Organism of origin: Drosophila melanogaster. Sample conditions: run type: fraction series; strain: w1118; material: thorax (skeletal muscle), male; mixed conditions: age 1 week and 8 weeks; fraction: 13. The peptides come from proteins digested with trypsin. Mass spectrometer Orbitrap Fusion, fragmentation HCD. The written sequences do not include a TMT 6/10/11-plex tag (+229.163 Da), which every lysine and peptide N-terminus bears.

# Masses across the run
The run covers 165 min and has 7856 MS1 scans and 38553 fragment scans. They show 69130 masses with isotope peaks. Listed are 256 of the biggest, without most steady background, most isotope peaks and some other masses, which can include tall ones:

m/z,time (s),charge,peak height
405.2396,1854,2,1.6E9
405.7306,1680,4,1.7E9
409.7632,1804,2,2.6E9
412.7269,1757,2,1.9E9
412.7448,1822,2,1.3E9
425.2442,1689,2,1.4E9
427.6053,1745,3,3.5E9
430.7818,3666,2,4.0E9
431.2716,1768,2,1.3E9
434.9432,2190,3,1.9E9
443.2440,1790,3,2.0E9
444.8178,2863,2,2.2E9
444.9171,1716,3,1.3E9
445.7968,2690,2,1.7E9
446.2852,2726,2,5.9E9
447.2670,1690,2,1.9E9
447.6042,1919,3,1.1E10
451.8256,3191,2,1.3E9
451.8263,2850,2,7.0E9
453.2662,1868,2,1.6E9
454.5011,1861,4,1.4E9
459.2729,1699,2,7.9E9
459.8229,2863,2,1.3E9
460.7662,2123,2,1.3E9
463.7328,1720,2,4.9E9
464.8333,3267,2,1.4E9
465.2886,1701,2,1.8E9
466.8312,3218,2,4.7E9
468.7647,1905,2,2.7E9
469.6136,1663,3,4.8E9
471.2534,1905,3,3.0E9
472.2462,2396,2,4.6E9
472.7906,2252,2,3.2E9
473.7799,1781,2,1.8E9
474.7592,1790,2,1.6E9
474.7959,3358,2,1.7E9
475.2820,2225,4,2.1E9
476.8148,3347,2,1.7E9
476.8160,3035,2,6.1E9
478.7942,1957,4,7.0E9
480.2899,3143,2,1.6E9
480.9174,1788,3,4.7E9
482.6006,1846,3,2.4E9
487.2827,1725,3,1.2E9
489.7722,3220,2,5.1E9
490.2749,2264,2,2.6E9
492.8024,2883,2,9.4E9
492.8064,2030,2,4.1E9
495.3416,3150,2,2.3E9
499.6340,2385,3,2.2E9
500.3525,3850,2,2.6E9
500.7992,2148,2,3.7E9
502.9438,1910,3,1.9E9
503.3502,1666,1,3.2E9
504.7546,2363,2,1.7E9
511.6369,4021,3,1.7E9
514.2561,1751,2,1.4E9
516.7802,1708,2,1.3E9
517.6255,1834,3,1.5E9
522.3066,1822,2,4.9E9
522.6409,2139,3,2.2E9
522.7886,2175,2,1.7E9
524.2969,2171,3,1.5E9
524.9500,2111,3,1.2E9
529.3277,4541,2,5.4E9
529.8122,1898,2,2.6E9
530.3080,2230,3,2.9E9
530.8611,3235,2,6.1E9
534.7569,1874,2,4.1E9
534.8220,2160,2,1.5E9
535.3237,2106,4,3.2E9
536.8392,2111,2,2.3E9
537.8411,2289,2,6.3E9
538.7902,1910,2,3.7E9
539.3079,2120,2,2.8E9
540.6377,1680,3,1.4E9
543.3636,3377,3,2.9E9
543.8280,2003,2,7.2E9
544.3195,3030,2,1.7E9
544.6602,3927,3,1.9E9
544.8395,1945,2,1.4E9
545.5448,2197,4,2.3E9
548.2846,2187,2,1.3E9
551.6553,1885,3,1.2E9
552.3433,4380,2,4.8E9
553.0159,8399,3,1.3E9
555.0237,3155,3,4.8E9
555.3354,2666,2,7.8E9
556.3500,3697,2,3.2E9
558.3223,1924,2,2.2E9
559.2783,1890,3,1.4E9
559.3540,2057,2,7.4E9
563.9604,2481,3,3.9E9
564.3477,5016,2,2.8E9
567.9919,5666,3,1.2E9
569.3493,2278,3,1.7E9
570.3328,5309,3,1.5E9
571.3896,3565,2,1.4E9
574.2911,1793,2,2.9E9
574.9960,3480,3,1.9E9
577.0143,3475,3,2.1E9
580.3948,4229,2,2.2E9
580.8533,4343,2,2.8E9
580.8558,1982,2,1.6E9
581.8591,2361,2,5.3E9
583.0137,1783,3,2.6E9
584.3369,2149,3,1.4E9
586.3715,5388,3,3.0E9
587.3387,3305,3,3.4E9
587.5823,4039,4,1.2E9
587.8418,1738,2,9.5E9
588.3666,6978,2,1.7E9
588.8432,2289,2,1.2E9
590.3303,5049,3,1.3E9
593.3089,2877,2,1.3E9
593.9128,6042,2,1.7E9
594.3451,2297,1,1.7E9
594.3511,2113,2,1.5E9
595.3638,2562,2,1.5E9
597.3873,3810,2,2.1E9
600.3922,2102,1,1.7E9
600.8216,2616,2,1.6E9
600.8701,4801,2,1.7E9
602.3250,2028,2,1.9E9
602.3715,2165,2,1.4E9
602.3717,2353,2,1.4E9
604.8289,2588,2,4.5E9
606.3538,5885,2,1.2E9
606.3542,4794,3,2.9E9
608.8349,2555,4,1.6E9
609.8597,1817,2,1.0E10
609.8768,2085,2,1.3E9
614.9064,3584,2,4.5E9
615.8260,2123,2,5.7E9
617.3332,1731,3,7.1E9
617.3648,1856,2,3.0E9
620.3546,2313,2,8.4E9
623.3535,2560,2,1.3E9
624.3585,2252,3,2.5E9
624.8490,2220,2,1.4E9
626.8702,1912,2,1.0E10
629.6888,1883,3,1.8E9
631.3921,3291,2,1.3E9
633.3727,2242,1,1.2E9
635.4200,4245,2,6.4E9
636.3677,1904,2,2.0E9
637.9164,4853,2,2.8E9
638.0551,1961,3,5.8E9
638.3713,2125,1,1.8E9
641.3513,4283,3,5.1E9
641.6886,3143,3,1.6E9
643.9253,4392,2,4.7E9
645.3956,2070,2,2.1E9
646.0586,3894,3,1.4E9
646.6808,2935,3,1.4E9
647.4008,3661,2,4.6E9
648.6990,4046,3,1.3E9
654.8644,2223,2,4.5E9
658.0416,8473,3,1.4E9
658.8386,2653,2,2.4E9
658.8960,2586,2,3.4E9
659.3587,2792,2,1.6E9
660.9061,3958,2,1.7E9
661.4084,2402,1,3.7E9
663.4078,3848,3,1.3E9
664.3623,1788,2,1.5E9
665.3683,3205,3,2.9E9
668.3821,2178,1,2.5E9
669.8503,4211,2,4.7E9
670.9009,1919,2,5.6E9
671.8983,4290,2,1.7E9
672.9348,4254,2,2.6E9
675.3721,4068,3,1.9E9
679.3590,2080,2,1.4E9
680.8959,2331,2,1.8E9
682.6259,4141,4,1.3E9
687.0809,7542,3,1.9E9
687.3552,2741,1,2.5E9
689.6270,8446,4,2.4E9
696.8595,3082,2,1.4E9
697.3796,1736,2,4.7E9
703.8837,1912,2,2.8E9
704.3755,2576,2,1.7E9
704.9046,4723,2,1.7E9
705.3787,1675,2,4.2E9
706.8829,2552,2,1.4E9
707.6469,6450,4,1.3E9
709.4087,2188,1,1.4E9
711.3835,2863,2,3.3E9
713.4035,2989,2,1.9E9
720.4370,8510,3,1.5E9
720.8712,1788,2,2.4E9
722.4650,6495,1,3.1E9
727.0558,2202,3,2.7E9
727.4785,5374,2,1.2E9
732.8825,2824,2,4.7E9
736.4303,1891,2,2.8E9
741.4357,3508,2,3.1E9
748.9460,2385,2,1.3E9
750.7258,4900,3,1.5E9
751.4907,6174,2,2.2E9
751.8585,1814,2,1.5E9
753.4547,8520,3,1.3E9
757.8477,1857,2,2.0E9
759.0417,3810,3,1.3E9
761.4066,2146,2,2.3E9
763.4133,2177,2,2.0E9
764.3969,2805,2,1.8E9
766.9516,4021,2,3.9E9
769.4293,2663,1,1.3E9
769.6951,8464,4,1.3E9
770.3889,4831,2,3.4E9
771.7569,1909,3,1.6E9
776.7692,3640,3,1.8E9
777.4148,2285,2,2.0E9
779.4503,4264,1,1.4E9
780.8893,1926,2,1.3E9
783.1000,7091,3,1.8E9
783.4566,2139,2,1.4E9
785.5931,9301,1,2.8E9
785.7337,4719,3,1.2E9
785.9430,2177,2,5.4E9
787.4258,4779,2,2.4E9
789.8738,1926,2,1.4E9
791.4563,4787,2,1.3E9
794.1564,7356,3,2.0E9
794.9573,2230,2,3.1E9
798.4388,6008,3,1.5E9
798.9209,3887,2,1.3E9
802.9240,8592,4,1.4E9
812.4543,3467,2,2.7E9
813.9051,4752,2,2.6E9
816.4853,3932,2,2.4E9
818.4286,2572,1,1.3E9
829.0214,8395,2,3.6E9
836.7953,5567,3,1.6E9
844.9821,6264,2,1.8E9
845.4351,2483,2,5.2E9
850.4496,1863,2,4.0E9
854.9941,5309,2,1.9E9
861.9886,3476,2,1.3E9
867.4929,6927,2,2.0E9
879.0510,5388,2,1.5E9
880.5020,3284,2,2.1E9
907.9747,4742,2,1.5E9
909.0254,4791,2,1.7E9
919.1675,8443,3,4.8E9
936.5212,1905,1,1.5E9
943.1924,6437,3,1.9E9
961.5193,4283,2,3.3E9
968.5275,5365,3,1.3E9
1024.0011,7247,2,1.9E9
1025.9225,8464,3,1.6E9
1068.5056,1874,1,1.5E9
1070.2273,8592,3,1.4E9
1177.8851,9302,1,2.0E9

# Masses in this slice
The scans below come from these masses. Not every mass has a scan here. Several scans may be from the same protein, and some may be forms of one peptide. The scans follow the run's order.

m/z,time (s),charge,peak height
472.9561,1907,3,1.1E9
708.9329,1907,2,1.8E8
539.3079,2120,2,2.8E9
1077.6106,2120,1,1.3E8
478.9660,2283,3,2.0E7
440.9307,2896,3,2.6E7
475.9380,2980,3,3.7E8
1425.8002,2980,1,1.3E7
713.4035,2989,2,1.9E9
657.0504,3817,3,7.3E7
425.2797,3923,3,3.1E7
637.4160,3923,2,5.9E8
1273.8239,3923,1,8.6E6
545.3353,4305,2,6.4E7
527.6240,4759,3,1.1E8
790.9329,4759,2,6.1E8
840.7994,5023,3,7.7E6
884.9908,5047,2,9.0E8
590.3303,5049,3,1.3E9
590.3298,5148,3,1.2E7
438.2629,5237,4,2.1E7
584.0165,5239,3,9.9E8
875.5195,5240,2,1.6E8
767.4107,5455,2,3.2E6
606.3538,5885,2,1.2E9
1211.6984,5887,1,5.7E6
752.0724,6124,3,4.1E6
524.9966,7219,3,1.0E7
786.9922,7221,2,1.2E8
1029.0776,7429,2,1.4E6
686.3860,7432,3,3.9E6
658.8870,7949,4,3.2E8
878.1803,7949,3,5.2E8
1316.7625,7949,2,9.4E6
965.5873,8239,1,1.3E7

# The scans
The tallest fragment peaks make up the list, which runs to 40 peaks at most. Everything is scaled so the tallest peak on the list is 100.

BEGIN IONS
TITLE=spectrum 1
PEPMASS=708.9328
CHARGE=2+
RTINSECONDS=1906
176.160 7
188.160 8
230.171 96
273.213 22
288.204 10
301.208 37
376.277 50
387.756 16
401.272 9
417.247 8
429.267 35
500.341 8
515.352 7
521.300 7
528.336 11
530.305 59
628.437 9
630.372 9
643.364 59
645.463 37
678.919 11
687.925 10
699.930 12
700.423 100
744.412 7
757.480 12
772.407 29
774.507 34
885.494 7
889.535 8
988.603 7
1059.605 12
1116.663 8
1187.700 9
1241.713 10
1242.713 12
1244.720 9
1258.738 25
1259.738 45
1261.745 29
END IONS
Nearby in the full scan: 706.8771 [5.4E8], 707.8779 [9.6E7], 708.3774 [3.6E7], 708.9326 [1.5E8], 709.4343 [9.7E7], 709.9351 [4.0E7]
Candidate: AQVDEIRK - 0.99
Source protein: Serine hydroxymethyltransferase (Shmt, Q9W457)
Annotated peaks:
700.42  p-NH3²⁺
230.17  tag ion
643.36  b4
376.28  y1
645.46  y3
301.21  b1
429.27  b2
774.51  y4
772.41  b5
273.21  a1
387.76  y4²⁺
757.48  y4-NH3
699.93  p-H2O²⁺
528.34  b3
628.44  y3-NH3
401.27  a2
500.34  a3
1116.66  y7
889.54  y5
515.35  y2-NH3
988.60  y6
744.41  a5
521.30  b7²⁺
885.49  b6

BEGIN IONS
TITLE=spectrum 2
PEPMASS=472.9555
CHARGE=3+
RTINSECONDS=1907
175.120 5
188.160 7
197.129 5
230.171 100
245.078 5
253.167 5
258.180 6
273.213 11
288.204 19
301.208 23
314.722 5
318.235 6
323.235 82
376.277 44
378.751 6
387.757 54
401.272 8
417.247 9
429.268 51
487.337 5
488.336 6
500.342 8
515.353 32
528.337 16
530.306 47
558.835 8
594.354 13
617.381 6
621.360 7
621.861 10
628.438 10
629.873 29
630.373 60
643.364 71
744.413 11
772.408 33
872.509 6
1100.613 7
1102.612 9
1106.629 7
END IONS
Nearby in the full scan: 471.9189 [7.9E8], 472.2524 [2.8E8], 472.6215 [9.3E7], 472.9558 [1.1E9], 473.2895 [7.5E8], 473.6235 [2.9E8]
Same neutral mass as scan 1, at another charge and at about the same time. Recurring here: that scan's b1, b2, b3, b4, b5, y1 and y4²⁺.
Candidate: AQVDEIRK - 0.99
Source protein: Serine hydroxymethyltransferase (Shmt, Q9W457)
Annotated peaks:
230.17  tag ion
323.24  y3²⁺
643.36  b4
387.76  y4²⁺
429.27  b2
376.28  y1
772.41  b5
515.35  y2-NH3
301.21  b1
528.34  b3
273.21  a1
744.41  a5
628.44  y3-NH3
558.84  y7²⁺
401.27  a2
500.34  a3
378.75  y4-H2O²⁺
258.18  y2-NH3²⁺
872.51  y5-NH3
314.72  y3-NH3²⁺
245.08  internal DE

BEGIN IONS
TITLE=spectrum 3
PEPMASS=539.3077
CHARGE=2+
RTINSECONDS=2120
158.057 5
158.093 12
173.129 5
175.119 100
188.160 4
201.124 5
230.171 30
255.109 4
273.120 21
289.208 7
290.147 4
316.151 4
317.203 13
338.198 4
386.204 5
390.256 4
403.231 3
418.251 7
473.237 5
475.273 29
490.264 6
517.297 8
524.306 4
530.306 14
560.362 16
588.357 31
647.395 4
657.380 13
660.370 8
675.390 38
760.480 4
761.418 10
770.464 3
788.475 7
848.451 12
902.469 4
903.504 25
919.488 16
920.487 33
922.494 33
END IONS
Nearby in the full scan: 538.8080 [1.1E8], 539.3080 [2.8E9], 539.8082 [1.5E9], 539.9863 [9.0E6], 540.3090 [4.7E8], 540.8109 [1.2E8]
Candidate: STGISLDR - 0.99
Source protein: Cytochrome c oxidase subunit 1 (mt:CoI, P00399)
Annotated peaks:
175.12  y1
675.39  b5
588.36  b4
230.17  tag ion
475.27  b3
903.50  b7
273.12  y2-NH3
560.36  a4
530.31  p-H2O²⁺
317.20  b1
657.38  b5-H2O
158.09  y1-NH3
761.42  y7
660.37  y6
418.25  b2
289.21  a1
788.48  b6
490.26  y4
201.12  internal IS
173.13  internal IS-CO
386.20  y3-NH3
473.24  y4-NH3
290.15  y2
647.40  a5
390.26  a2
316.15  internal SLD
760.48  a6
770.46  b6-H2O
403.23  y3

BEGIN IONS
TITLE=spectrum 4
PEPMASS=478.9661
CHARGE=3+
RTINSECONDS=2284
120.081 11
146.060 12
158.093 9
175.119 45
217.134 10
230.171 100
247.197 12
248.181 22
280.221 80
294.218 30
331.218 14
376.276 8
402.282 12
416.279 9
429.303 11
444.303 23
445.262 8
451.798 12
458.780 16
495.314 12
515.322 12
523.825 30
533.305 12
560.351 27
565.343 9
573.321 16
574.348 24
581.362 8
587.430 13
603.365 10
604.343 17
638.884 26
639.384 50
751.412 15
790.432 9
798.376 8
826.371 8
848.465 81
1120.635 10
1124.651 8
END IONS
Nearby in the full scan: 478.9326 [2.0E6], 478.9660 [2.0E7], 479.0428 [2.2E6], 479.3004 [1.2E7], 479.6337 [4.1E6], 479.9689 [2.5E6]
Candidate: KPFASGTIR - 0.99
Source protein: MOB kinase activator-like 3 (Mob3, Q9VL13)
Annotated peaks:
230.17  tag ion
848.47  y8
175.12  y1
523.83  b6²⁺
294.22  b1²⁺
574.35  b7²⁺
604.34  y6
751.41  y7
587.43  b1
533.31  y5
451.80  b4²⁺
495.31  b5²⁺
120.08  imm(F)
565.34  b7-H2O²⁺
416.28  b3²⁺
158.09  y1-NH3

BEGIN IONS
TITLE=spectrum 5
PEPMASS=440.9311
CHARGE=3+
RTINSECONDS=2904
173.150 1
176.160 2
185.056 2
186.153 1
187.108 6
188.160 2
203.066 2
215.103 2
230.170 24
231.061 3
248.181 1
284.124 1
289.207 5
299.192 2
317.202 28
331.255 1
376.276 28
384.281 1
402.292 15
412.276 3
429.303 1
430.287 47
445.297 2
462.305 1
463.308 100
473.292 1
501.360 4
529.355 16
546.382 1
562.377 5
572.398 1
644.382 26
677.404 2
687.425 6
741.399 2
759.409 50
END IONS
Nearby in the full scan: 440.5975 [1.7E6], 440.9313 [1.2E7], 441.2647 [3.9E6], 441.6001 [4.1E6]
Candidate: SIVDDVSK - 0.99
Source protein: Apolipophorins (apolpp, Q9V496)
Annotated peaks:
463.31  y2
759.41  b5
430.29  b2
376.28  y1
317.20  b1
644.38  b4
230.17  tag ion
529.36  b3
402.29  a2
187.11  internal VS
289.21  a1
562.38  y3
501.36  a3
412.28  b2-H2O
231.06  internal DD
741.40  b5-H2O
445.30  y2-H2O
215.10  internal VD
203.07  internal DD-CO
677.40  y4

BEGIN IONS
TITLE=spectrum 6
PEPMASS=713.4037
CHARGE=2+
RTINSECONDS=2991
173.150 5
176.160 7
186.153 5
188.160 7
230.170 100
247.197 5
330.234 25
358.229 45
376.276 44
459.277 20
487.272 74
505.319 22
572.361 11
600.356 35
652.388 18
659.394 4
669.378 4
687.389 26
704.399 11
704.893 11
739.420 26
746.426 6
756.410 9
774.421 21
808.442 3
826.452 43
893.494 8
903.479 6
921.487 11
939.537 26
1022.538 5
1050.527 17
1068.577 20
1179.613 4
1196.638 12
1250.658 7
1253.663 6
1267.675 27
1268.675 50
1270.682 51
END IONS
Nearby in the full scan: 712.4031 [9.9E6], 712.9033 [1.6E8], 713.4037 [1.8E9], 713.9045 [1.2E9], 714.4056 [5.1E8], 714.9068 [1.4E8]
Candidate: QELSSFEK - 0.99
Source protein: Apolipophorins (apolpp, Q9V496)
Annotated peaks:
230.17  tag ion
487.27  b2
358.23  b1
376.28  y1
826.45  y5
600.36  b3
739.42  y4
687.39  b4
939.54  y6
330.23  a1
505.32  y2
774.42  b5
459.28  a2
1068.58  y7
652.39  y3
1050.53  b7
704.89  p-NH3²⁺
921.49  b6
704.40  p-H2O²⁺
572.36  a3
756.41  b5-H2O
893.49  a6
903.48  b6-H2O
746.43  a5
1022.54  a7
659.39  a4
669.38  b4-H2O
808.44  y5-H2O

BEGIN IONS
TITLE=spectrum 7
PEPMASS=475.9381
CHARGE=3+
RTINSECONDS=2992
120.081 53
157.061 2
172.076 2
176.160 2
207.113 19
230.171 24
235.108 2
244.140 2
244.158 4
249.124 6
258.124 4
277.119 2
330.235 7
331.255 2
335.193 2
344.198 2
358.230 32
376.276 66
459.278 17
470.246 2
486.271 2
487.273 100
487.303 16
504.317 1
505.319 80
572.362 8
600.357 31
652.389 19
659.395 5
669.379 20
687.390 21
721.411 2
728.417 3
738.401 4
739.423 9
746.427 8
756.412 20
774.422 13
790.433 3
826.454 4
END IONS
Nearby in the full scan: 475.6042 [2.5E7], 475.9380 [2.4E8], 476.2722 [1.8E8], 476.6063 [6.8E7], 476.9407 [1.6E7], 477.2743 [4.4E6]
The same neutral mass as scan 6, in a different charge state and at about the same time. Recurring here: scan 6's b3, b4, b5, y1, y2, y3, y4 and y5.
Candidate: QELSSFEK - 0.99
Source protein: Apolipophorins (apolpp, Q9V496)
Annotated peaks:
487.27  b2
505.32  y2
376.28  y1
120.08  imm(F)
358.23  b1
600.36  b3
230.17  tag ion
687.39  b4
756.41  b5-H2O
669.38  b4-H2O
652.39  y3
207.11  internal SF-CO
459.28  a2
774.42  b5
739.42  y4
572.36  a3
746.43  a5
330.24  a1
249.12  internal FE-CO
659.40  a4
826.45  y5
244.16  y2-H2O²⁺
277.12  internal FE
235.11  internal SF
470.25  b2-NH3
721.41  y4-H2O

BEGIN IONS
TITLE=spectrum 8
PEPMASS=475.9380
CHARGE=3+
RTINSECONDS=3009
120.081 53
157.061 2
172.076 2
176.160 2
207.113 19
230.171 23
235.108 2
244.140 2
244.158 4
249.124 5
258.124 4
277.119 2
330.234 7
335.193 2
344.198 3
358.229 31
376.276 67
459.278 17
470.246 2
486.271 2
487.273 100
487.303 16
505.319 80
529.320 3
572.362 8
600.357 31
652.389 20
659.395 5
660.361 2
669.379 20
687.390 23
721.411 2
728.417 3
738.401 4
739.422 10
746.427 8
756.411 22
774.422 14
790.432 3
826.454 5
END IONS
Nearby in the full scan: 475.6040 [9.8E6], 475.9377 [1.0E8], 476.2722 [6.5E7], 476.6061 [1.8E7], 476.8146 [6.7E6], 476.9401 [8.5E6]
The same precursor as scan 7 and at about the same time. Shared peaks include scan 7's b3, b4, b5, y1, y2, y3, y4 and y5.
Candidate: QELSSFEK - 0.99
Source protein: Apolipophorins (apolpp, Q9V496)
Annotated peaks:
487.27  b2
505.32  y2
376.28  y1
120.08  imm(F)
358.23  b1
600.36  b3
230.17  tag ion
687.39  b4
756.41  b5-H2O
669.38  b4-H2O
652.39  y3
207.11  internal SF-CO
459.28  a2
774.42  b5
739.42  y4
746.43  a5
572.36  a3
330.23  a1
249.12  internal FE-CO
826.45  y5
659.40  a4
244.16  y2-H2O²⁺
277.12  internal FE
235.11  internal SF
470.25  b2-NH3
721.41  y4-H2O

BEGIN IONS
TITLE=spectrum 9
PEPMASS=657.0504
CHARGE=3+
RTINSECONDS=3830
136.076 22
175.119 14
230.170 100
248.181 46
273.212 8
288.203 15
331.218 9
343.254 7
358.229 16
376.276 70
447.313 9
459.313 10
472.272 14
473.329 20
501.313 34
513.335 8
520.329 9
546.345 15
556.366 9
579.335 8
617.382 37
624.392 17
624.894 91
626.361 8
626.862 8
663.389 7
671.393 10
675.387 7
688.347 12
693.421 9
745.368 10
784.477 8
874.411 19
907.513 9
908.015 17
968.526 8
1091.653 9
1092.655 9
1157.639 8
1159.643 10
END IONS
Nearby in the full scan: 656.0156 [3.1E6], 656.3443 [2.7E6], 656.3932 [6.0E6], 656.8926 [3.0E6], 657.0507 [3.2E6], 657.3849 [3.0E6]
Candidate: WKLDYSTPGSK - 0.99
Source protein: Apolipophorins (apolpp, Q9V496)
Annotated peaks:
230.17  tag ion
376.28  y1
617.38  y4
501.31  b4²⁺
136.08  imm(Y)
520.33  y3
626.86  b6²⁺ iso1
626.36  b6²⁺
968.53  y7

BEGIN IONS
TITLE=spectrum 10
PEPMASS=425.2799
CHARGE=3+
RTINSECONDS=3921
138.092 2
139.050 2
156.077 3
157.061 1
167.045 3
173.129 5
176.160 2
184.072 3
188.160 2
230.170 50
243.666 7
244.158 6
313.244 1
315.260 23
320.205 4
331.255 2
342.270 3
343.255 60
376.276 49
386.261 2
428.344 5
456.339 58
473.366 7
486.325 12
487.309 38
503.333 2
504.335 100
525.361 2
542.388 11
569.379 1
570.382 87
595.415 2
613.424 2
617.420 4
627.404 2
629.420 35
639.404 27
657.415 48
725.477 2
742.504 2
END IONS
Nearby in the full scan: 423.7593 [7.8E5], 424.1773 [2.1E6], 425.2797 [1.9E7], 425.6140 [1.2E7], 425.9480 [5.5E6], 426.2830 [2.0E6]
Candidate: ILNSIQK - 0.90
Annotated peaks:
504.34  y2
570.38  b3
343.26  b1
456.34  b2
230.17  tag ion
376.28  y1
657.42  b4
487.31  y2-NH3
629.42  a4
639.40  b4-H2O
315.26  a1
486.33  y2-H2O
542.39  a3
244.16  y2-NH3²⁺
428.34  a2
617.42  y3

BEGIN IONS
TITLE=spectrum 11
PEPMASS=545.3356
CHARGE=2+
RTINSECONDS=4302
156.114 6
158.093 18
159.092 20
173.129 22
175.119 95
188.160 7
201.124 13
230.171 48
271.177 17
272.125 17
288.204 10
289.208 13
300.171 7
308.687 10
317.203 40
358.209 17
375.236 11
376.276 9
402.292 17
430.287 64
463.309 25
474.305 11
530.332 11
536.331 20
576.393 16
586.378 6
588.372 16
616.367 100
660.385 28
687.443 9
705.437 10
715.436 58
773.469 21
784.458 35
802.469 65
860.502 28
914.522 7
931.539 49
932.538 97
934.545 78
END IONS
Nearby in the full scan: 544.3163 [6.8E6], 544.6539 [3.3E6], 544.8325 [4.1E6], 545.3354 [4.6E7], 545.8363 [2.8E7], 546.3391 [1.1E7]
Candidate: SIWVSIR - 0.99
Source protein: Apolipophorins (apolpp, Q9V496)
Annotated peaks:
616.37  b3
175.12  y1
802.47  b5
430.29  b2
715.44  b4
230.17  tag ion
317.20  b1
784.46  b5-H2O
660.39  y5
173.13  internal SI-CO
773.47  y6
159.09  imm(W)
536.33  p-H2O²⁺
158.09  y1-NH3
358.21  y3-NH3
271.18  y2-NH3
402.29  a2
588.37  a3
201.12  internal SI
289.21  a1
474.31  y4
375.24  y3
288.20  y2
687.44  a4
300.17  internal IW

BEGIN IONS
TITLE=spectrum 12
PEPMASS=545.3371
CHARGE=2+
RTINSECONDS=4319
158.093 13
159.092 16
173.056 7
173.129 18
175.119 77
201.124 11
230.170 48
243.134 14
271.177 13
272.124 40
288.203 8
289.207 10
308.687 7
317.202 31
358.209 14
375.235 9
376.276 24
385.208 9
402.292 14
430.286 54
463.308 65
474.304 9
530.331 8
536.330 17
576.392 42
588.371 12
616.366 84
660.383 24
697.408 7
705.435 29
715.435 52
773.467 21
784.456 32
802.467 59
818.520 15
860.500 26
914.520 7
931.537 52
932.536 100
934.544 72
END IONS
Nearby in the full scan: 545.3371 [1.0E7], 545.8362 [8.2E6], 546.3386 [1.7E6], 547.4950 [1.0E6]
The same precursor as scan 11 and at about the same time. The peaks in common include scan 11's b4, b5, y1, y2, y3, y4, y5 and y6.
Candidate: SIWVSIR - 0.99
Source protein: Apolipophorins (apolpp, Q9V496)
Annotated peaks:
616.37  b3
175.12  y1
802.47  b5
430.29  b2
715.44  b4
230.17  tag ion
784.46  b5-H2O
317.20  b1
660.38  y5
773.47  y6
173.13  internal SI-CO
536.33  p-H2O²⁺
159.09  imm(W)
402.29  a2
358.21  y3-NH3
158.09  y1-NH3
271.18  y2-NH3
588.37  a3
201.12  internal SI
289.21  a1
474.30  y4
375.24  y3
288.20  y2

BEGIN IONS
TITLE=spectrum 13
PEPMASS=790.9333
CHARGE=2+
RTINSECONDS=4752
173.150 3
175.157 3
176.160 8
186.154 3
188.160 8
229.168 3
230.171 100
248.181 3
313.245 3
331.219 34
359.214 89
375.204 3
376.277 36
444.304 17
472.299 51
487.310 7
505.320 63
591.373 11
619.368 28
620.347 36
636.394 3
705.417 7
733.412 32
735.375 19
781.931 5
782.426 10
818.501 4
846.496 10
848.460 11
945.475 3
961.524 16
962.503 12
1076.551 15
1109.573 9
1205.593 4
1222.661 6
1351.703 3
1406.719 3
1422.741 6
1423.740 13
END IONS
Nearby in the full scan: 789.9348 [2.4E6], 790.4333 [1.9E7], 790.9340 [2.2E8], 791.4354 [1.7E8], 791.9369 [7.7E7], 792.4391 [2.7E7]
Candidate: ELFNLDDEK - 0.99
Source protein: Serine hydroxymethyltransferase (Shmt, Q9W457)
Annotated peaks:
230.17  tag ion
359.21  b1
505.32  y2
472.30  b2
620.35  y3
376.28  y1
331.22  a1
733.41  b4
619.37  b3
735.38  y4
444.30  a2
961.52  b6
1076.55  b7
962.50  y6
848.46  y5
591.37  a3
782.43  p-NH3²⁺
846.50  b5
1109.57  y7
487.31  y2-H2O
705.42  a4
1222.66  y8
781.93  p-H2O²⁺
818.50  a5
1205.59  b8
945.48  y6-NH3
375.20  internal LFN

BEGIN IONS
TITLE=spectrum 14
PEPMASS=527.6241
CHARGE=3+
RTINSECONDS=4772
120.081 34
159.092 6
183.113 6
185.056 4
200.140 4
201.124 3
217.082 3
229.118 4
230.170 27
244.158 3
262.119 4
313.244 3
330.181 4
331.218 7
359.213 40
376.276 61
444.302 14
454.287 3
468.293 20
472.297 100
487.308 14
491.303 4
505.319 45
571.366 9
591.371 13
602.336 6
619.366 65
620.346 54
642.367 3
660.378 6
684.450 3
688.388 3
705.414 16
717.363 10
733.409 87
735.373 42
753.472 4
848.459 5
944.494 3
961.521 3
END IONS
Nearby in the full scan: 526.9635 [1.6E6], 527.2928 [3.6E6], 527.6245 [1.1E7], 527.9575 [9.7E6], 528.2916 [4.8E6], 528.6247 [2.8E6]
The same neutral mass as scan 13, at another charge and at about the same time. The peaks in common include that scan's b3, b4, b6, y1, y2, y3, y4 and y5.
Candidate: ELFNLDDEK - 0.99
Source protein: Serine hydroxymethyltransferase (Shmt, Q9W457)
Annotated peaks:
472.30  b2
733.41  b4
619.37  b3
376.28  y1
620.35  y3
505.32  y2
735.37  y4
359.21  b1
120.08  imm(F)
230.17  tag ion
705.41  a4
487.31  y2-H2O
444.30  a2
591.37  a3
717.36  y4-H2O
331.22  a1
602.34  y3-H2O
848.46  y5
229.12  internal LD
262.12  internal FN
244.16  y2-H2O²⁺
454.29  b2-H2O
961.52  b6
201.12  internal LD-CO
944.49  b6-NH3

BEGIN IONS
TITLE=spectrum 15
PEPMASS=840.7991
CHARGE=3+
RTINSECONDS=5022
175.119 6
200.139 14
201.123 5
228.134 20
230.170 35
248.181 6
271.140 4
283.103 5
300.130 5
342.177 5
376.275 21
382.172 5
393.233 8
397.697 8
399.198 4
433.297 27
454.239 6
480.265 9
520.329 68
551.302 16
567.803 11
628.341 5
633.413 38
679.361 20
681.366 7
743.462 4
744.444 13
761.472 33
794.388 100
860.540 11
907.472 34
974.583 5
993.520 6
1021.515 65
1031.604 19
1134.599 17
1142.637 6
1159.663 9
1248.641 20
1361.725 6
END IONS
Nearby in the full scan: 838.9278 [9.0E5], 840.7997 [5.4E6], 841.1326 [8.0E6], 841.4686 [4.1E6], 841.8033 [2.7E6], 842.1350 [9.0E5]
Candidate: YSAQDININIQGNVQISGK - 0.99
Source protein: Apolipophorins (apolpp, Q9V496)
Annotated peaks:
794.39  b5
520.33  y3
1021.52  b7
633.41  y4
230.17  tag ion
907.47  b6
761.47  y5
433.30  y2
376.28  y1
1248.64  b9
228.13  internal IN
679.36  b4
1031.60  y8
1134.60  b8
551.30  b3
200.14  internal IN-CO
744.44  y5-NH3
860.54  y6
1159.66  y9
480.27  b2
393.23  b1
1142.64  y9-NH3
993.52  a7
1361.73  b10
300.13  internal QGN
974.58  y7
342.18  internal NIN
201.12  internal IS
743.46  y5-H2O
399.20  internal QGNV
271.14  internal GNV

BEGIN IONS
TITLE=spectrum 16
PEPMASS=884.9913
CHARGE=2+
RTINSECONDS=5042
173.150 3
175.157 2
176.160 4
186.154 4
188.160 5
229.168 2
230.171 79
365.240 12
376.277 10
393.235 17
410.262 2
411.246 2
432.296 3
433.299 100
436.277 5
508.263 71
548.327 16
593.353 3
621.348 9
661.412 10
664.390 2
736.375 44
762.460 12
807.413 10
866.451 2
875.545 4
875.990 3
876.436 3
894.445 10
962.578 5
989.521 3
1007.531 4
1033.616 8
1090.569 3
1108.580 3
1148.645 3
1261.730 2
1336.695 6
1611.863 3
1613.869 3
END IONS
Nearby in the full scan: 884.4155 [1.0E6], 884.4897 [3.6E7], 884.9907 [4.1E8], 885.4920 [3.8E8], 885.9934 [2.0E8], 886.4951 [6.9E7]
Candidate: YDIDASLTLDGK - 0.99
Source protein: Apolipophorins (apolpp, Q9V496)
Annotated peaks:
433.30  y2
230.17  tag ion
508.26  b2
736.38  b4
393.24  b1
548.33  y3
365.24  a1
762.46  y5
807.41  b5
894.45  b6
661.41  y4
376.28  y1
621.35  b3
1033.62  y8
1336.70  b10
962.58  y7
1007.53  b7
875.55  y6
876.44  b6-H2O
1148.65  y9
593.35  a3
1108.58  b8
1090.57  b8-H2O
875.99  p-H2O²⁺
989.52  b7-H2O
866.45  a6
1261.73  y10

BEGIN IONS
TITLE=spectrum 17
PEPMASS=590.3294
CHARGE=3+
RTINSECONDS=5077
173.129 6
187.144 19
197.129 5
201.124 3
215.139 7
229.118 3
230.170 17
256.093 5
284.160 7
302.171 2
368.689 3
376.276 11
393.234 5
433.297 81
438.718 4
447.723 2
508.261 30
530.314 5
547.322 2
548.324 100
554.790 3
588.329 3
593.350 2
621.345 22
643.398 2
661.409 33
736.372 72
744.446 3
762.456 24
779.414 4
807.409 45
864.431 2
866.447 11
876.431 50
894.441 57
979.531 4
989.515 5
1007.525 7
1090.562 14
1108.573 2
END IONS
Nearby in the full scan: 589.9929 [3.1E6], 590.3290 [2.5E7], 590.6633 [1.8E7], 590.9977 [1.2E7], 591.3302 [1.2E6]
Same neutral mass as scan 16, in a different charge state. Recurring here: that scan's b6, b7, b8, y1, y2, y3, y4 and y5.
Candidate: YDIDASLTLDGK - 0.99
Source protein: Apolipophorins (apolpp, Q9V496)
Annotated peaks:
548.32  y3
433.30  y2
736.37  b4
894.44  b6
876.43  b6-H2O
807.41  b5
661.41  y4
508.26  b2
762.46  y5
621.35  b3
187.14  internal LT-CO
230.17  tag ion
1090.56  b8-H2O
376.28  y1
866.45  a6
215.14  internal LT
1007.53  b7
284.16  internal SLT-H2O
173.13  internal SL-CO
530.31  y3-H2O
197.13  internal LT-H2O
393.23  b1
989.52  b7-H2O
779.41  a5
979.53  a7
744.45  y5-H2O
229.12  internal DI
201.12  internal SL
1108.57  b8
302.17  internal SLT
643.40  y4-H2O
593.35  a3

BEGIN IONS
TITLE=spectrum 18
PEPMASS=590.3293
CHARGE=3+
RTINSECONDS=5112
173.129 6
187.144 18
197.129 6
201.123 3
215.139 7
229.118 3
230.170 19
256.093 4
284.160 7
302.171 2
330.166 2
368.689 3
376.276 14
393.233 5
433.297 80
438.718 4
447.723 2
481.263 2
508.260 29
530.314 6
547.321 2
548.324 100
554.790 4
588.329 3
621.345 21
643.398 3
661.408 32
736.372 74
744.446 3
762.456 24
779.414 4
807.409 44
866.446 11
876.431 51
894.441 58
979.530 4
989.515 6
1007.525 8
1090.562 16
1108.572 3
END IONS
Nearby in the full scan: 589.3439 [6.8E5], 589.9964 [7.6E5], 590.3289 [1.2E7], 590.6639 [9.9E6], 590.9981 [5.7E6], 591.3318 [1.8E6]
Same precursor as scan 17. Recurring here: scan 17's b6, b7, b8, y1, y2, y3, y4 and y5.
Candidate: YDIDASLTLDGK - 0.99
Source protein: Apolipophorins (apolpp, Q9V496)
Annotated peaks:
548.32  y3
433.30  y2
736.37  b4
894.44  b6
876.43  b6-H2O
807.41  b5
661.41  y4
508.26  b2
762.46  y5
621.35  b3
230.17  tag ion
187.14  internal LT-CO
1090.56  b8-H2O
376.28  y1
866.45  a6
1007.53  b7
215.14  internal LT
284.16  internal SLT-H2O
530.31  y3-H2O
173.13  internal SL-CO
989.52  b7-H2O
197.13  internal LT-H2O
393.23  b1
979.53  a7
779.41  a5
744.45  y5-H2O
643.40  y4-H2O
1108.57  b8
201.12  internal SL
229.12  internal DI
330.17  internal TLD
302.17  internal SLT

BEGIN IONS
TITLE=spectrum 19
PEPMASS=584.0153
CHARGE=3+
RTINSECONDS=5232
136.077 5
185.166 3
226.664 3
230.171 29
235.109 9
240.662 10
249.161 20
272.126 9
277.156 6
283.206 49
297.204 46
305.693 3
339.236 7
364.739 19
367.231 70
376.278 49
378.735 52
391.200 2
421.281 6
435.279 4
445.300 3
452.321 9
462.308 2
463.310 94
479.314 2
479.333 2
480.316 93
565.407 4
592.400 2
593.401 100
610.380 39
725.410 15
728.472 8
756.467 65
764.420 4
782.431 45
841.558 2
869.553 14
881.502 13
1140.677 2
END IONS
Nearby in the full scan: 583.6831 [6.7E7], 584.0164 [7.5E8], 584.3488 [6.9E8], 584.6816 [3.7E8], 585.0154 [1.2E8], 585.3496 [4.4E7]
Candidate: HIIYIVGDFSK - 0.99
Source protein: Apolipophorins (apolpp, Q9V496)
Annotated peaks:
593.40  b3
463.31  y2
480.32  b2
367.23  b1
756.47  b4
378.74  b4²⁺
376.28  y1
297.20  b3²⁺
782.43  y5
610.38  y3
230.17  tag ion
249.16  internal IY-CO
725.41  y4
869.55  b5
881.50  y6
240.66  b2²⁺
452.32  a2
272.13  internal VGD
235.11  internal FS
728.47  a4
339.24  a1
277.16  internal IY
136.08  imm(Y)
565.41  a3
435.28  b5²⁺
764.42  y5-H2O
305.69  y3²⁺
445.30  y2-H2O
462.31  b2-H2O
841.56  a5
1140.68  b8

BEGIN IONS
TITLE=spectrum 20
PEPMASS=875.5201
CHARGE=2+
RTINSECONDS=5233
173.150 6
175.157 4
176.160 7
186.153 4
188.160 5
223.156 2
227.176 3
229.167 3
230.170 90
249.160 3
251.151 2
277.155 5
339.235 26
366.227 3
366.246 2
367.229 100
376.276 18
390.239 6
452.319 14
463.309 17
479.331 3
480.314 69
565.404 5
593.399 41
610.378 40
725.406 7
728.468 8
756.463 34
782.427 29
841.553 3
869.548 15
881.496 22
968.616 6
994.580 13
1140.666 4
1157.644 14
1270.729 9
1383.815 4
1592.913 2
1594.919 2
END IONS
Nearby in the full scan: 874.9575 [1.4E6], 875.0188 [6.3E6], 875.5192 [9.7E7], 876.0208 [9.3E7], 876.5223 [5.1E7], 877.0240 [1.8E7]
The same neutral mass as scan 19, in a different charge state and at about the same time. Shared peaks include that scan's b5, b8, y1, y2, y3, y4, y5 and y6.
Candidate: HIIYIVGDFSK - 0.99
Source protein: Apolipophorins (apolpp, Q9V496)
Annotated peaks:
367.23  b1
230.17  tag ion
480.31  b2
593.40  b3
610.38  y3
756.46  b4
782.43  y5
339.24  a1
881.50  y6
376.28  y1
463.31  y2
869.55  b5
452.32  a2
1157.64  y8
994.58  y7
1270.73  y9
728.47  a4
725.41  y4
968.62  b6
390.24  internal IIY
565.40  a3
277.16  internal IY
1140.67  b8
1383.82  y10
841.55  a5
249.16  internal IY-CO
227.18  internal II

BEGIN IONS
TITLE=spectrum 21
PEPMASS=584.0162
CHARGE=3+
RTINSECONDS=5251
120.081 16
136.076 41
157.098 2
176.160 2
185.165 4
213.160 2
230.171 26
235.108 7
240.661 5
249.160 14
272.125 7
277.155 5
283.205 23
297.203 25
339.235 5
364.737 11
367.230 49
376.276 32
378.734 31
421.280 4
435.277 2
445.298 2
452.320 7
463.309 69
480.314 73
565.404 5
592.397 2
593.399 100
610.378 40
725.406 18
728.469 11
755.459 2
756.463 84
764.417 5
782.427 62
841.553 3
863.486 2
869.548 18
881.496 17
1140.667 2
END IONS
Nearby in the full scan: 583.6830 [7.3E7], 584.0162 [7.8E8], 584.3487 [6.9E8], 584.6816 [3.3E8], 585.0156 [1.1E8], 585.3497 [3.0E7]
Same neutral mass as scan 20, in a different charge state and at about the same time. The peaks in common include scan 20's b5, b8, y1, y2, y3, y4, y5 and y6.
Candidate: HIIYIVGDFSK - 0.99
Source protein: Apolipophorins (apolpp, Q9V496)
Annotated peaks:
593.40  b3
756.46  b4
480.31  b2
463.31  y2
782.43  y5
367.23  b1
136.08  imm(Y)
610.38  y3
376.28  y1
378.73  b4²⁺
230.17  tag ion
297.20  b3²⁺
869.55  b5
725.41  y4
881.50  y6
120.08  imm(F)
249.16  internal IY-CO
728.47  a4
235.11  internal FS
452.32  a2
272.13  internal VGD
240.66  b2²⁺
277.16  internal IY
764.42  y5-H2O
565.40  a3
339.24  a1
185.17  internal IV-CO
841.55  a5
435.28  b5²⁺
213.16  internal IV
157.10  internal VG
445.30  y2-H2O
863.49  y6-H2O
1140.67  b8

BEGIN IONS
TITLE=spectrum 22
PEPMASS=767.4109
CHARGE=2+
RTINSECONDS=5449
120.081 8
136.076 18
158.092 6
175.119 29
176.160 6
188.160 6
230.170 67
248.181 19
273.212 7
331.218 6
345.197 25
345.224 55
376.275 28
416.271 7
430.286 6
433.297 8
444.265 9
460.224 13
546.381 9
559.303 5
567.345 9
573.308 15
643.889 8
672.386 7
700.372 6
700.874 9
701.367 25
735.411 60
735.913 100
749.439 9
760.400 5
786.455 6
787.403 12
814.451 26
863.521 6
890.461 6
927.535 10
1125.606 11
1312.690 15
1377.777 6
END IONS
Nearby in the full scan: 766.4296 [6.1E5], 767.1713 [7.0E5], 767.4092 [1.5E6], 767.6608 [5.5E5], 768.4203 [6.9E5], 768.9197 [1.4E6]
Candidate: DVEQLLM(ox)DGIR - 0.99
Source protein: Inositol-1-monophosphatase (Dmel\CG9391, Q7KTW5)
Annotated peaks:
735.91  p-CH4SO²⁺ iso1
230.17  tag ion
735.41  p-CH4SO²⁺
345.22  y3
175.12  y1
814.45  b5
701.37  b4
345.20  b1
573.31  b3
1125.61  b8-CH4SO
927.54  b6
444.27  b2
416.27  a2
786.46  a5
158.09  y1-NH3

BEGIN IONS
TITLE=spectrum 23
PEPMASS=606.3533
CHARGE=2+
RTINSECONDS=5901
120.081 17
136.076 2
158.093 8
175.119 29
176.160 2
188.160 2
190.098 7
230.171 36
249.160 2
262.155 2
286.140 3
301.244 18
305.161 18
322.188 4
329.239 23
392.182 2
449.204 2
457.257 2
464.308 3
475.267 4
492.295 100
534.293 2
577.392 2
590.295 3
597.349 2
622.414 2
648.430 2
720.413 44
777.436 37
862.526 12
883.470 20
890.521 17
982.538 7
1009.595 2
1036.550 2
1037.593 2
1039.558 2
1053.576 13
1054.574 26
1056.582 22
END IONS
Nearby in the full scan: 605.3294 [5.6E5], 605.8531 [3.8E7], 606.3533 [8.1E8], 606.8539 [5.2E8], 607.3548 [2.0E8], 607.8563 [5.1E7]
Candidate: VYLDGLFR - 0.98
Source protein: Apolipophorins (apolpp, Q9V496)
Annotated peaks:
720.41  b4
777.44  b5
230.17  tag ion
175.12  y1
329.24  b1
883.47  y7
305.16  y2-NH3
301.24  a1
890.52  b6
120.08  imm(F)
862.53  a6
158.09  y1-NH3
475.27  y4-NH3
322.19  y2
286.14  internal LDG
464.31  a2
590.30  y5-NH3
449.20  internal YLDG
136.08  imm(Y)
577.39  a3
392.18  internal YLD
597.35  p-H2O²⁺
1037.59  b7
1009.60  a7

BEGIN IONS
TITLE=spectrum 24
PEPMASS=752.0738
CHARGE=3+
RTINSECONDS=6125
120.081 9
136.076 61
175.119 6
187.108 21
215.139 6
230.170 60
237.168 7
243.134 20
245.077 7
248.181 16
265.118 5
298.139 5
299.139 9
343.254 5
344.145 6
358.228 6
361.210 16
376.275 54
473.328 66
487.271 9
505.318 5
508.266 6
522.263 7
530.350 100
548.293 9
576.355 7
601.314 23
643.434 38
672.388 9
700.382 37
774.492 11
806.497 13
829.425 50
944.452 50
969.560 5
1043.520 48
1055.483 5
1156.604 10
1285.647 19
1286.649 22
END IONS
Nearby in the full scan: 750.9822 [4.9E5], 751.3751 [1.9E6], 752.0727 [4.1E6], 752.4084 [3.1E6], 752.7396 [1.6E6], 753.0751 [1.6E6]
Candidate: QENVEDVLEYYLGPK - 0.99
Source protein: Apolipophorins (apolpp, Q9V496)
Annotated peaks:
530.35  y3
473.33  y2
136.08  imm(Y)
230.17  tag ion
376.28  y1
944.45  b6
829.43  b5
1043.52  b7
643.43  y4
700.38  b4
601.31  b3
1286.65  b9 iso1
243.13  internal LE
1285.65  b9
806.50  y5
1156.60  b8
487.27  b2
672.39  a4
245.08  internal ED
237.17  y2²⁺
358.23  b1
344.15  internal VED
215.14  internal LE-CO
969.56  y6

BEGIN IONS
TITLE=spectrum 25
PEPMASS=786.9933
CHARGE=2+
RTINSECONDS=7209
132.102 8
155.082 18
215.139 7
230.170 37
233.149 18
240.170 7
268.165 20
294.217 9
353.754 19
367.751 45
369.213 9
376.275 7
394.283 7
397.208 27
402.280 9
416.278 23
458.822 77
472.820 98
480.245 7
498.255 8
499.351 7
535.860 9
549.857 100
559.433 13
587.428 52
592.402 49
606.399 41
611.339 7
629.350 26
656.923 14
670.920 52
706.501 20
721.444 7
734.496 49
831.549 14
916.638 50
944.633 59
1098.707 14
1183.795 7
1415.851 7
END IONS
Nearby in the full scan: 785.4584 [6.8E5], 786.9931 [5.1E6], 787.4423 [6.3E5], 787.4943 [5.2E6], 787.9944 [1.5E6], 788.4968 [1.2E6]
Candidate: KFPLPGLETL - 0.99
Source protein: Serine hydroxymethyltransferase (Shmt, Q9W457)
Annotated peaks:
549.86  b6²⁺
944.63  b4
587.43  b1
670.92  b8²⁺
916.64  a4
734.50  b2
606.40  b7²⁺
230.17  tag ion
397.21  internal PGLE
629.35  y6
706.50  a2
268.17  internal LPG
233.15  y2
155.08  internal PG
1098.71  b6
831.55  b3
559.43  a1
132.10  y1
498.26  internal PGLET
721.44  b9²⁺
611.34  y6-H2O
215.14  y2-H2O

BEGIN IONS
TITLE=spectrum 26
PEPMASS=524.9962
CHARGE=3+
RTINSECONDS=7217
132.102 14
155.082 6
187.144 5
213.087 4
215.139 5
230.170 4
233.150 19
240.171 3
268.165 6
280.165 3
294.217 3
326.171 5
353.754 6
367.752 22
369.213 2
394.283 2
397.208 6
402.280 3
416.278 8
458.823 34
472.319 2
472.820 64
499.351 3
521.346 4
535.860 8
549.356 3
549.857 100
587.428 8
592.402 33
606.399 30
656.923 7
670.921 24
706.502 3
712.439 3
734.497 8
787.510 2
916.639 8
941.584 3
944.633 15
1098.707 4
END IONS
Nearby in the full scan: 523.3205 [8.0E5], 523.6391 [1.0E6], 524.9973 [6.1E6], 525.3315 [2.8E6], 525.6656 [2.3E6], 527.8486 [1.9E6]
The same neutral mass as scan 25, in a different charge state and at about the same time. The peaks in common include scan 25's b2, b4, b6, b6²⁺, b7²⁺, b8²⁺, y1 and y2.
Candidate: KFPLPGLETL - 0.99
Source protein: Serine hydroxymethyltransferase (Shmt, Q9W457)
Annotated peaks:
549.86  b6²⁺
472.82  b4²⁺
606.40  b7²⁺
670.92  b8²⁺
367.75  b2²⁺
233.15  y2
944.63  b4
132.10  y1
734.50  b2
416.28  b3²⁺
587.43  b1
916.64  a4
155.08  internal PG
268.17  internal LPG
397.21  internal PGLE
215.14  y2-H2O
521.35  b5²⁺
230.17  tag ion
1098.71  b6
294.22  b1²⁺
706.50  a2
712.44  b9-H2O²⁺

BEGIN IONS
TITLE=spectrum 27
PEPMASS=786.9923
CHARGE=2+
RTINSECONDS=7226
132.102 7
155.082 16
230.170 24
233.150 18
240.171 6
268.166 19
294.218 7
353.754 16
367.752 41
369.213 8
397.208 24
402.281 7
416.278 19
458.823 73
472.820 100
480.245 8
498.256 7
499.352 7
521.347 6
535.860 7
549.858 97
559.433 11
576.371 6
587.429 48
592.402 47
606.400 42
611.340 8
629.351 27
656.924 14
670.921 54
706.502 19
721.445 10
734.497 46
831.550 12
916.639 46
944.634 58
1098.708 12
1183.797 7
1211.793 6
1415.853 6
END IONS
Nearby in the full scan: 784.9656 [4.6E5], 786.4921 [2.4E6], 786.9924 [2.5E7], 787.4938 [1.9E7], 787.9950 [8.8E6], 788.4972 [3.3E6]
Same precursor as scan 25 and at about the same time. The peaks in common include scan 25's b6, b6²⁺, b7²⁺, b8²⁺, b9²⁺, y1, y2 and y6.
Candidate: KFPLPGLETL - 0.99
Source protein: Serine hydroxymethyltransferase (Shmt, Q9W457)
Annotated peaks:
549.86  b6²⁺
944.63  b4
670.92  b8²⁺
587.43  b1
734.50  b2
916.64  a4
606.40  b7²⁺
629.35  y6
230.17  tag ion
397.21  internal PGLE
268.17  internal LPG
706.50  a2
233.15  y2
155.08  internal PG
1098.71  b6
831.55  b3
559.43  a1
721.45  b9²⁺
611.34  y6-H2O
132.10  y1
1183.80  a7
498.26  internal PGLET
521.35  b5²⁺
1211.79  b7

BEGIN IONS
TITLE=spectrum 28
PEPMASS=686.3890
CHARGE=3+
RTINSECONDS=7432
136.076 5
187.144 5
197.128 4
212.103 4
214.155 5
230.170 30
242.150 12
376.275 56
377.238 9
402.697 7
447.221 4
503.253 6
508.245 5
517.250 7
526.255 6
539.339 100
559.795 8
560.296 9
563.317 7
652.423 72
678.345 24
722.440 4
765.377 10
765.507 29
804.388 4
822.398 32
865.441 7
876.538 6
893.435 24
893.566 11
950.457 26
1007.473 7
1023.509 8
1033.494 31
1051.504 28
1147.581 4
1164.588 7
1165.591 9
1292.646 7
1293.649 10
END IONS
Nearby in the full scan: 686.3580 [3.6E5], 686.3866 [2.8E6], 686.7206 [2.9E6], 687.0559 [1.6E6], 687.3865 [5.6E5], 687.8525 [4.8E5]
Candidate: FWDSGAGTLQILYK - 0.99
Source protein: Tomosyn, isoform C (Tomosyn, Q9VYK6)
Annotated peaks:
539.34  y2
652.42  y3
376.28  y1
822.40  b5
1033.49  b8-H2O
230.17  tag ion
765.51  y4
1051.50  b8
950.46  b7
893.44  b6
678.35  b3
242.15  internal LQ
893.57  y5
1293.65  b10 iso1
765.38  b4
377.24  b1
1165.59  b9 iso1
1023.51  a8
1164.59  b9
563.32  b2
1292.65  b10
865.44  a6
876.54  y5-NH3
214.16  internal LQ-CO
136.08  imm(Y)
804.39  b5-H2O

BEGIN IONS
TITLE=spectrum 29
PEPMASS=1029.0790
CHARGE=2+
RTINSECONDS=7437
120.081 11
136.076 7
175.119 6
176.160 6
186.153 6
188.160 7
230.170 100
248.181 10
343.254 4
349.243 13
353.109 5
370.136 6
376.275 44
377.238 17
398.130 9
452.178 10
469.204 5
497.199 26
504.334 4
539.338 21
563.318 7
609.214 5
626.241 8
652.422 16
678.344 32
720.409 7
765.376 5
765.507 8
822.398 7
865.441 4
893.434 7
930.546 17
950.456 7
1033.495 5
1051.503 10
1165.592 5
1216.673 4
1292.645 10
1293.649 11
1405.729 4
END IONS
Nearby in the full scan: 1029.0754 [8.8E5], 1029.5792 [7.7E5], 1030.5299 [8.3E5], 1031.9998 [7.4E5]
The same neutral mass as scan 28, at another charge and at about the same time. Recurring here: scan 28's b6, b7, b8, b10, y1, y2, y3 and y4.
Candidate: FWDSGAGTLQILYK - 0.99
Source protein: Tomosyn, isoform C (Tomosyn, Q9VYK6)
Annotated peaks:
230.17  tag ion
376.28  y1
678.34  b3
539.34  y2
377.24  b1
652.42  y3
349.24  a1
1293.65  b10 iso1
120.08  imm(F)
1292.65  b10
1051.50  b8
765.51  y4
822.40  b5
563.32  b2
950.46  b7
893.43  b6
136.08  imm(Y)
765.38  b4
1033.50  b8-H2O
1405.73  b11
865.44  a6

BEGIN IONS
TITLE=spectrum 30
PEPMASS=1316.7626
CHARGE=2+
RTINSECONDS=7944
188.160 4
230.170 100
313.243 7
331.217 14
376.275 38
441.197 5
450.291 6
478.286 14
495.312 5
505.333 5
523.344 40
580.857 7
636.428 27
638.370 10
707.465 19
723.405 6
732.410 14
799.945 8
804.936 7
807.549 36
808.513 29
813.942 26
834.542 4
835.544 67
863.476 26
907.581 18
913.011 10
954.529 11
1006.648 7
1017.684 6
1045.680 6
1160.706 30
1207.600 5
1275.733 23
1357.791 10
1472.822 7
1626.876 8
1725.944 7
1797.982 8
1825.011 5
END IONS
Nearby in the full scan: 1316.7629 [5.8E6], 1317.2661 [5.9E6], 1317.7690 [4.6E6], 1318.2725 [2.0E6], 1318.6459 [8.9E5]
Candidate: TFKPLDDSTYVVTALFK - 0.99
Source protein: Apolipophorins (apolpp, Q9V496)
Annotated peaks:
230.17  tag ion
835.54  b3
523.34  y2
376.28  y1
807.55  a3
1160.71  b6
808.51  y5
636.43  y3
813.94  b10²⁺
863.48  b11²⁺
1275.73  b7
707.47  y4
907.58  y6
732.41  b9²⁺
478.29  b2
331.22  b1
954.53  b13-H2O²⁺
913.01  b12²⁺
1357.79  y10
1797.98  y14
1626.88  b10
1725.94  b11
804.94  b10-H2O²⁺
1006.65  y7
1472.82  y11
723.41  b9-H2O²⁺
1045.68  b5
450.29  a2
1017.68  a5
441.20  internal PLDD
505.33  y2-H2O
1825.01  b12

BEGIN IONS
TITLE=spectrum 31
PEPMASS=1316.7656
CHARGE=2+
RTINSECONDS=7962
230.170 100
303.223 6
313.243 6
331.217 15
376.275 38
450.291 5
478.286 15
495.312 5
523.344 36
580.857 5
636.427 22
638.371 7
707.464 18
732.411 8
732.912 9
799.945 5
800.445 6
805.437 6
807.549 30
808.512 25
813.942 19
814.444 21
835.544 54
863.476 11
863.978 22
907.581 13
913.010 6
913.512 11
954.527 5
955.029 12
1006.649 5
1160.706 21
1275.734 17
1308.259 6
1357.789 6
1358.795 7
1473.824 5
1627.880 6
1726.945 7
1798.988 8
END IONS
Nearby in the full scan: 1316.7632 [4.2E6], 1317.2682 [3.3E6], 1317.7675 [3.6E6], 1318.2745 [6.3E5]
The same precursor as scan 30 and at about the same time. The peaks in common include scan 30's y1, y2, y3, y4, y5, y6, y7 and y10.
Candidate: TFKPLDDSTYVVTALFK - 0.99
Source protein: Apolipophorins (apolpp, Q9V496)
Annotated peaks:
230.17  tag ion
835.54  b3
376.28  y1
523.34  y2
807.55  a3
808.51  y5
636.43  y3
863.98  b11²⁺ iso1
814.44  b10²⁺ iso1
1160.71  b6
813.94  b10²⁺
707.46  y4
1275.73  b7
331.22  b1
478.29  b2
907.58  y6
955.03  b13-NH3²⁺
913.51  b12²⁺ iso1
863.48  b11²⁺
732.91  b9²⁺ iso1
732.41  b9²⁺
1358.80  y10 iso1
1357.79  y10
303.22  a1
913.01  b12²⁺
1308.26  p-NH3²⁺
954.53  b13-H2O²⁺
450.29  a2
1006.65  y7

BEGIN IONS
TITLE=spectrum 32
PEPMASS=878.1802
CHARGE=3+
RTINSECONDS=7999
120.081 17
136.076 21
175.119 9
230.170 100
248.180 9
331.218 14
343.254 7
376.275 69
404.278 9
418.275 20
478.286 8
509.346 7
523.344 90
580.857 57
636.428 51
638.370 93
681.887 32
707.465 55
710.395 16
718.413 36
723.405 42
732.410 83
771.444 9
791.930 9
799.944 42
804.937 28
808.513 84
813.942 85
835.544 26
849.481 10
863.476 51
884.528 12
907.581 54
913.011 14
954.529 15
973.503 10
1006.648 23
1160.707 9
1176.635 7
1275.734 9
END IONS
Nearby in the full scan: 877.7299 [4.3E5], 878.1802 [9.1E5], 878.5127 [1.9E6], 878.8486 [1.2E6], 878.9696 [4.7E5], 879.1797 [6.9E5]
Same neutral mass as scan 31, at another charge. Shared peaks include scan 31's b12²⁺, y1, y2, y3, y4, y5, y6 and y7.
Candidate: TFKPLDDSTYVVTALFK - 0.99
Source protein: Apolipophorins (apolpp, Q9V496)
Annotated peaks:
230.17  tag ion
638.37  b7²⁺
523.34  y2
813.94  b10²⁺
808.51  y5
732.41  b9²⁺
376.28  y1
580.86  b6²⁺
707.47  y4
907.58  y6
863.48  b11²⁺
636.43  y3
723.41  b9-H2O²⁺
681.89  b8²⁺
804.94  b10-H2O²⁺
835.54  b3
1006.65  y7
136.08  imm(Y)
418.28  b3²⁺
120.08  imm(F)
954.53  b13-H2O²⁺
913.01  b12²⁺
331.22  b1
1160.71  b6
1275.73  b7
478.29  b2

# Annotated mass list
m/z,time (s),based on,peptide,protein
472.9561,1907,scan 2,AQVDEIRK,Shmt
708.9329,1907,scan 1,AQVDEIRK,Shmt
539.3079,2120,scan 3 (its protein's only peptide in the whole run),STGISLDR,mt:CoI (rests on one peptide)
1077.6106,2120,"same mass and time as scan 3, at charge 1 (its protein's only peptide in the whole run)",STGISLDR,mt:CoI (rests on one peptide)
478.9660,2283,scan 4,KPFASGTIR,Mob3
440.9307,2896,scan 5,SIVDDVSK,apolpp
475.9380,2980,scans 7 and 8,QELSSFEK,apolpp
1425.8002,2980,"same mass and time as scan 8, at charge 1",QELSSFEK,apolpp
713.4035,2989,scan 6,QELSSFEK,apolpp
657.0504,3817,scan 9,WKLDYSTPGSK,apolpp
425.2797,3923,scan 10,ILNSIQK,-
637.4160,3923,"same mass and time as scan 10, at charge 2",ILNSIQK,-
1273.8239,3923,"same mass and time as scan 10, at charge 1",ILNSIQK,-
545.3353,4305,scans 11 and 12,SIWVSIR,apolpp
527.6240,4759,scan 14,ELFNLDDEK,Shmt
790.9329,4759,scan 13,ELFNLDDEK,Shmt
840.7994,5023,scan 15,YSAQDININIQGNVQISGK,apolpp
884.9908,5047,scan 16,YDIDASLTLDGK,apolpp
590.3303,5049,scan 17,YDIDASLTLDGK,apolpp
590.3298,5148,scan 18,YDIDASLTLDGK,apolpp
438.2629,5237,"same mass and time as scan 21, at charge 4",HIIYIVGDFSK,apolpp
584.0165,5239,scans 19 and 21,HIIYIVGDFSK,apolpp
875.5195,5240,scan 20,HIIYIVGDFSK,apolpp
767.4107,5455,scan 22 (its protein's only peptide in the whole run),DVEQLLM(ox)DGIR,Inositol-1-monophosphatase (Q7KTW5) (rests on one peptide)
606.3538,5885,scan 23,VYLDGLFR,apolpp
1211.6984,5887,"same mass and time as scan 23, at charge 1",VYLDGLFR,apolpp
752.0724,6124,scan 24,QENVEDVLEYYLGPK,apolpp
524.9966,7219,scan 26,KFPLPGLETL,Shmt
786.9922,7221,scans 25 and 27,KFPLPGLETL,Shmt
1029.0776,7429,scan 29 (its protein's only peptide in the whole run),FWDSGAGTLQILYK,Tomosyn (rests on one peptide)
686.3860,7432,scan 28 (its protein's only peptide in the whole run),FWDSGAGTLQILYK,Tomosyn (rests on one peptide)
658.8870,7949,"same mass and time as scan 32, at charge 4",TFKPLDDSTYVVTALFK,apolpp
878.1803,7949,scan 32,TFKPLDDSTYVVTALFK,apolpp
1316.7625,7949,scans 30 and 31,TFKPLDDSTYVVTALFK,apolpp
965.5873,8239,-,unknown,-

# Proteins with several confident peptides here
- Scans 1, 2, 13, 14, 25, 26 and 27: 3 peptides of Serine hydroxymethyltransferase (Shmt, Q9W457). These scans cover residues 157-165, 513-520 and 528-537 of its 537 residues.
- Scans 5, 6, 7, 8, 9, 11, 12, 15, 16, 17, 18, 19, 20, 21, 23, 24, 30, 31 and 32: 10 peptides of Apolipophorins (apolpp, Q9V496). These scans cover residues 356-363, 663-677, 707-714, 772-779, 1010-1020, 1350-1368, 1469-1480, 1836-1852, 2323-2333 and 2711-2717 of its 3351 residues.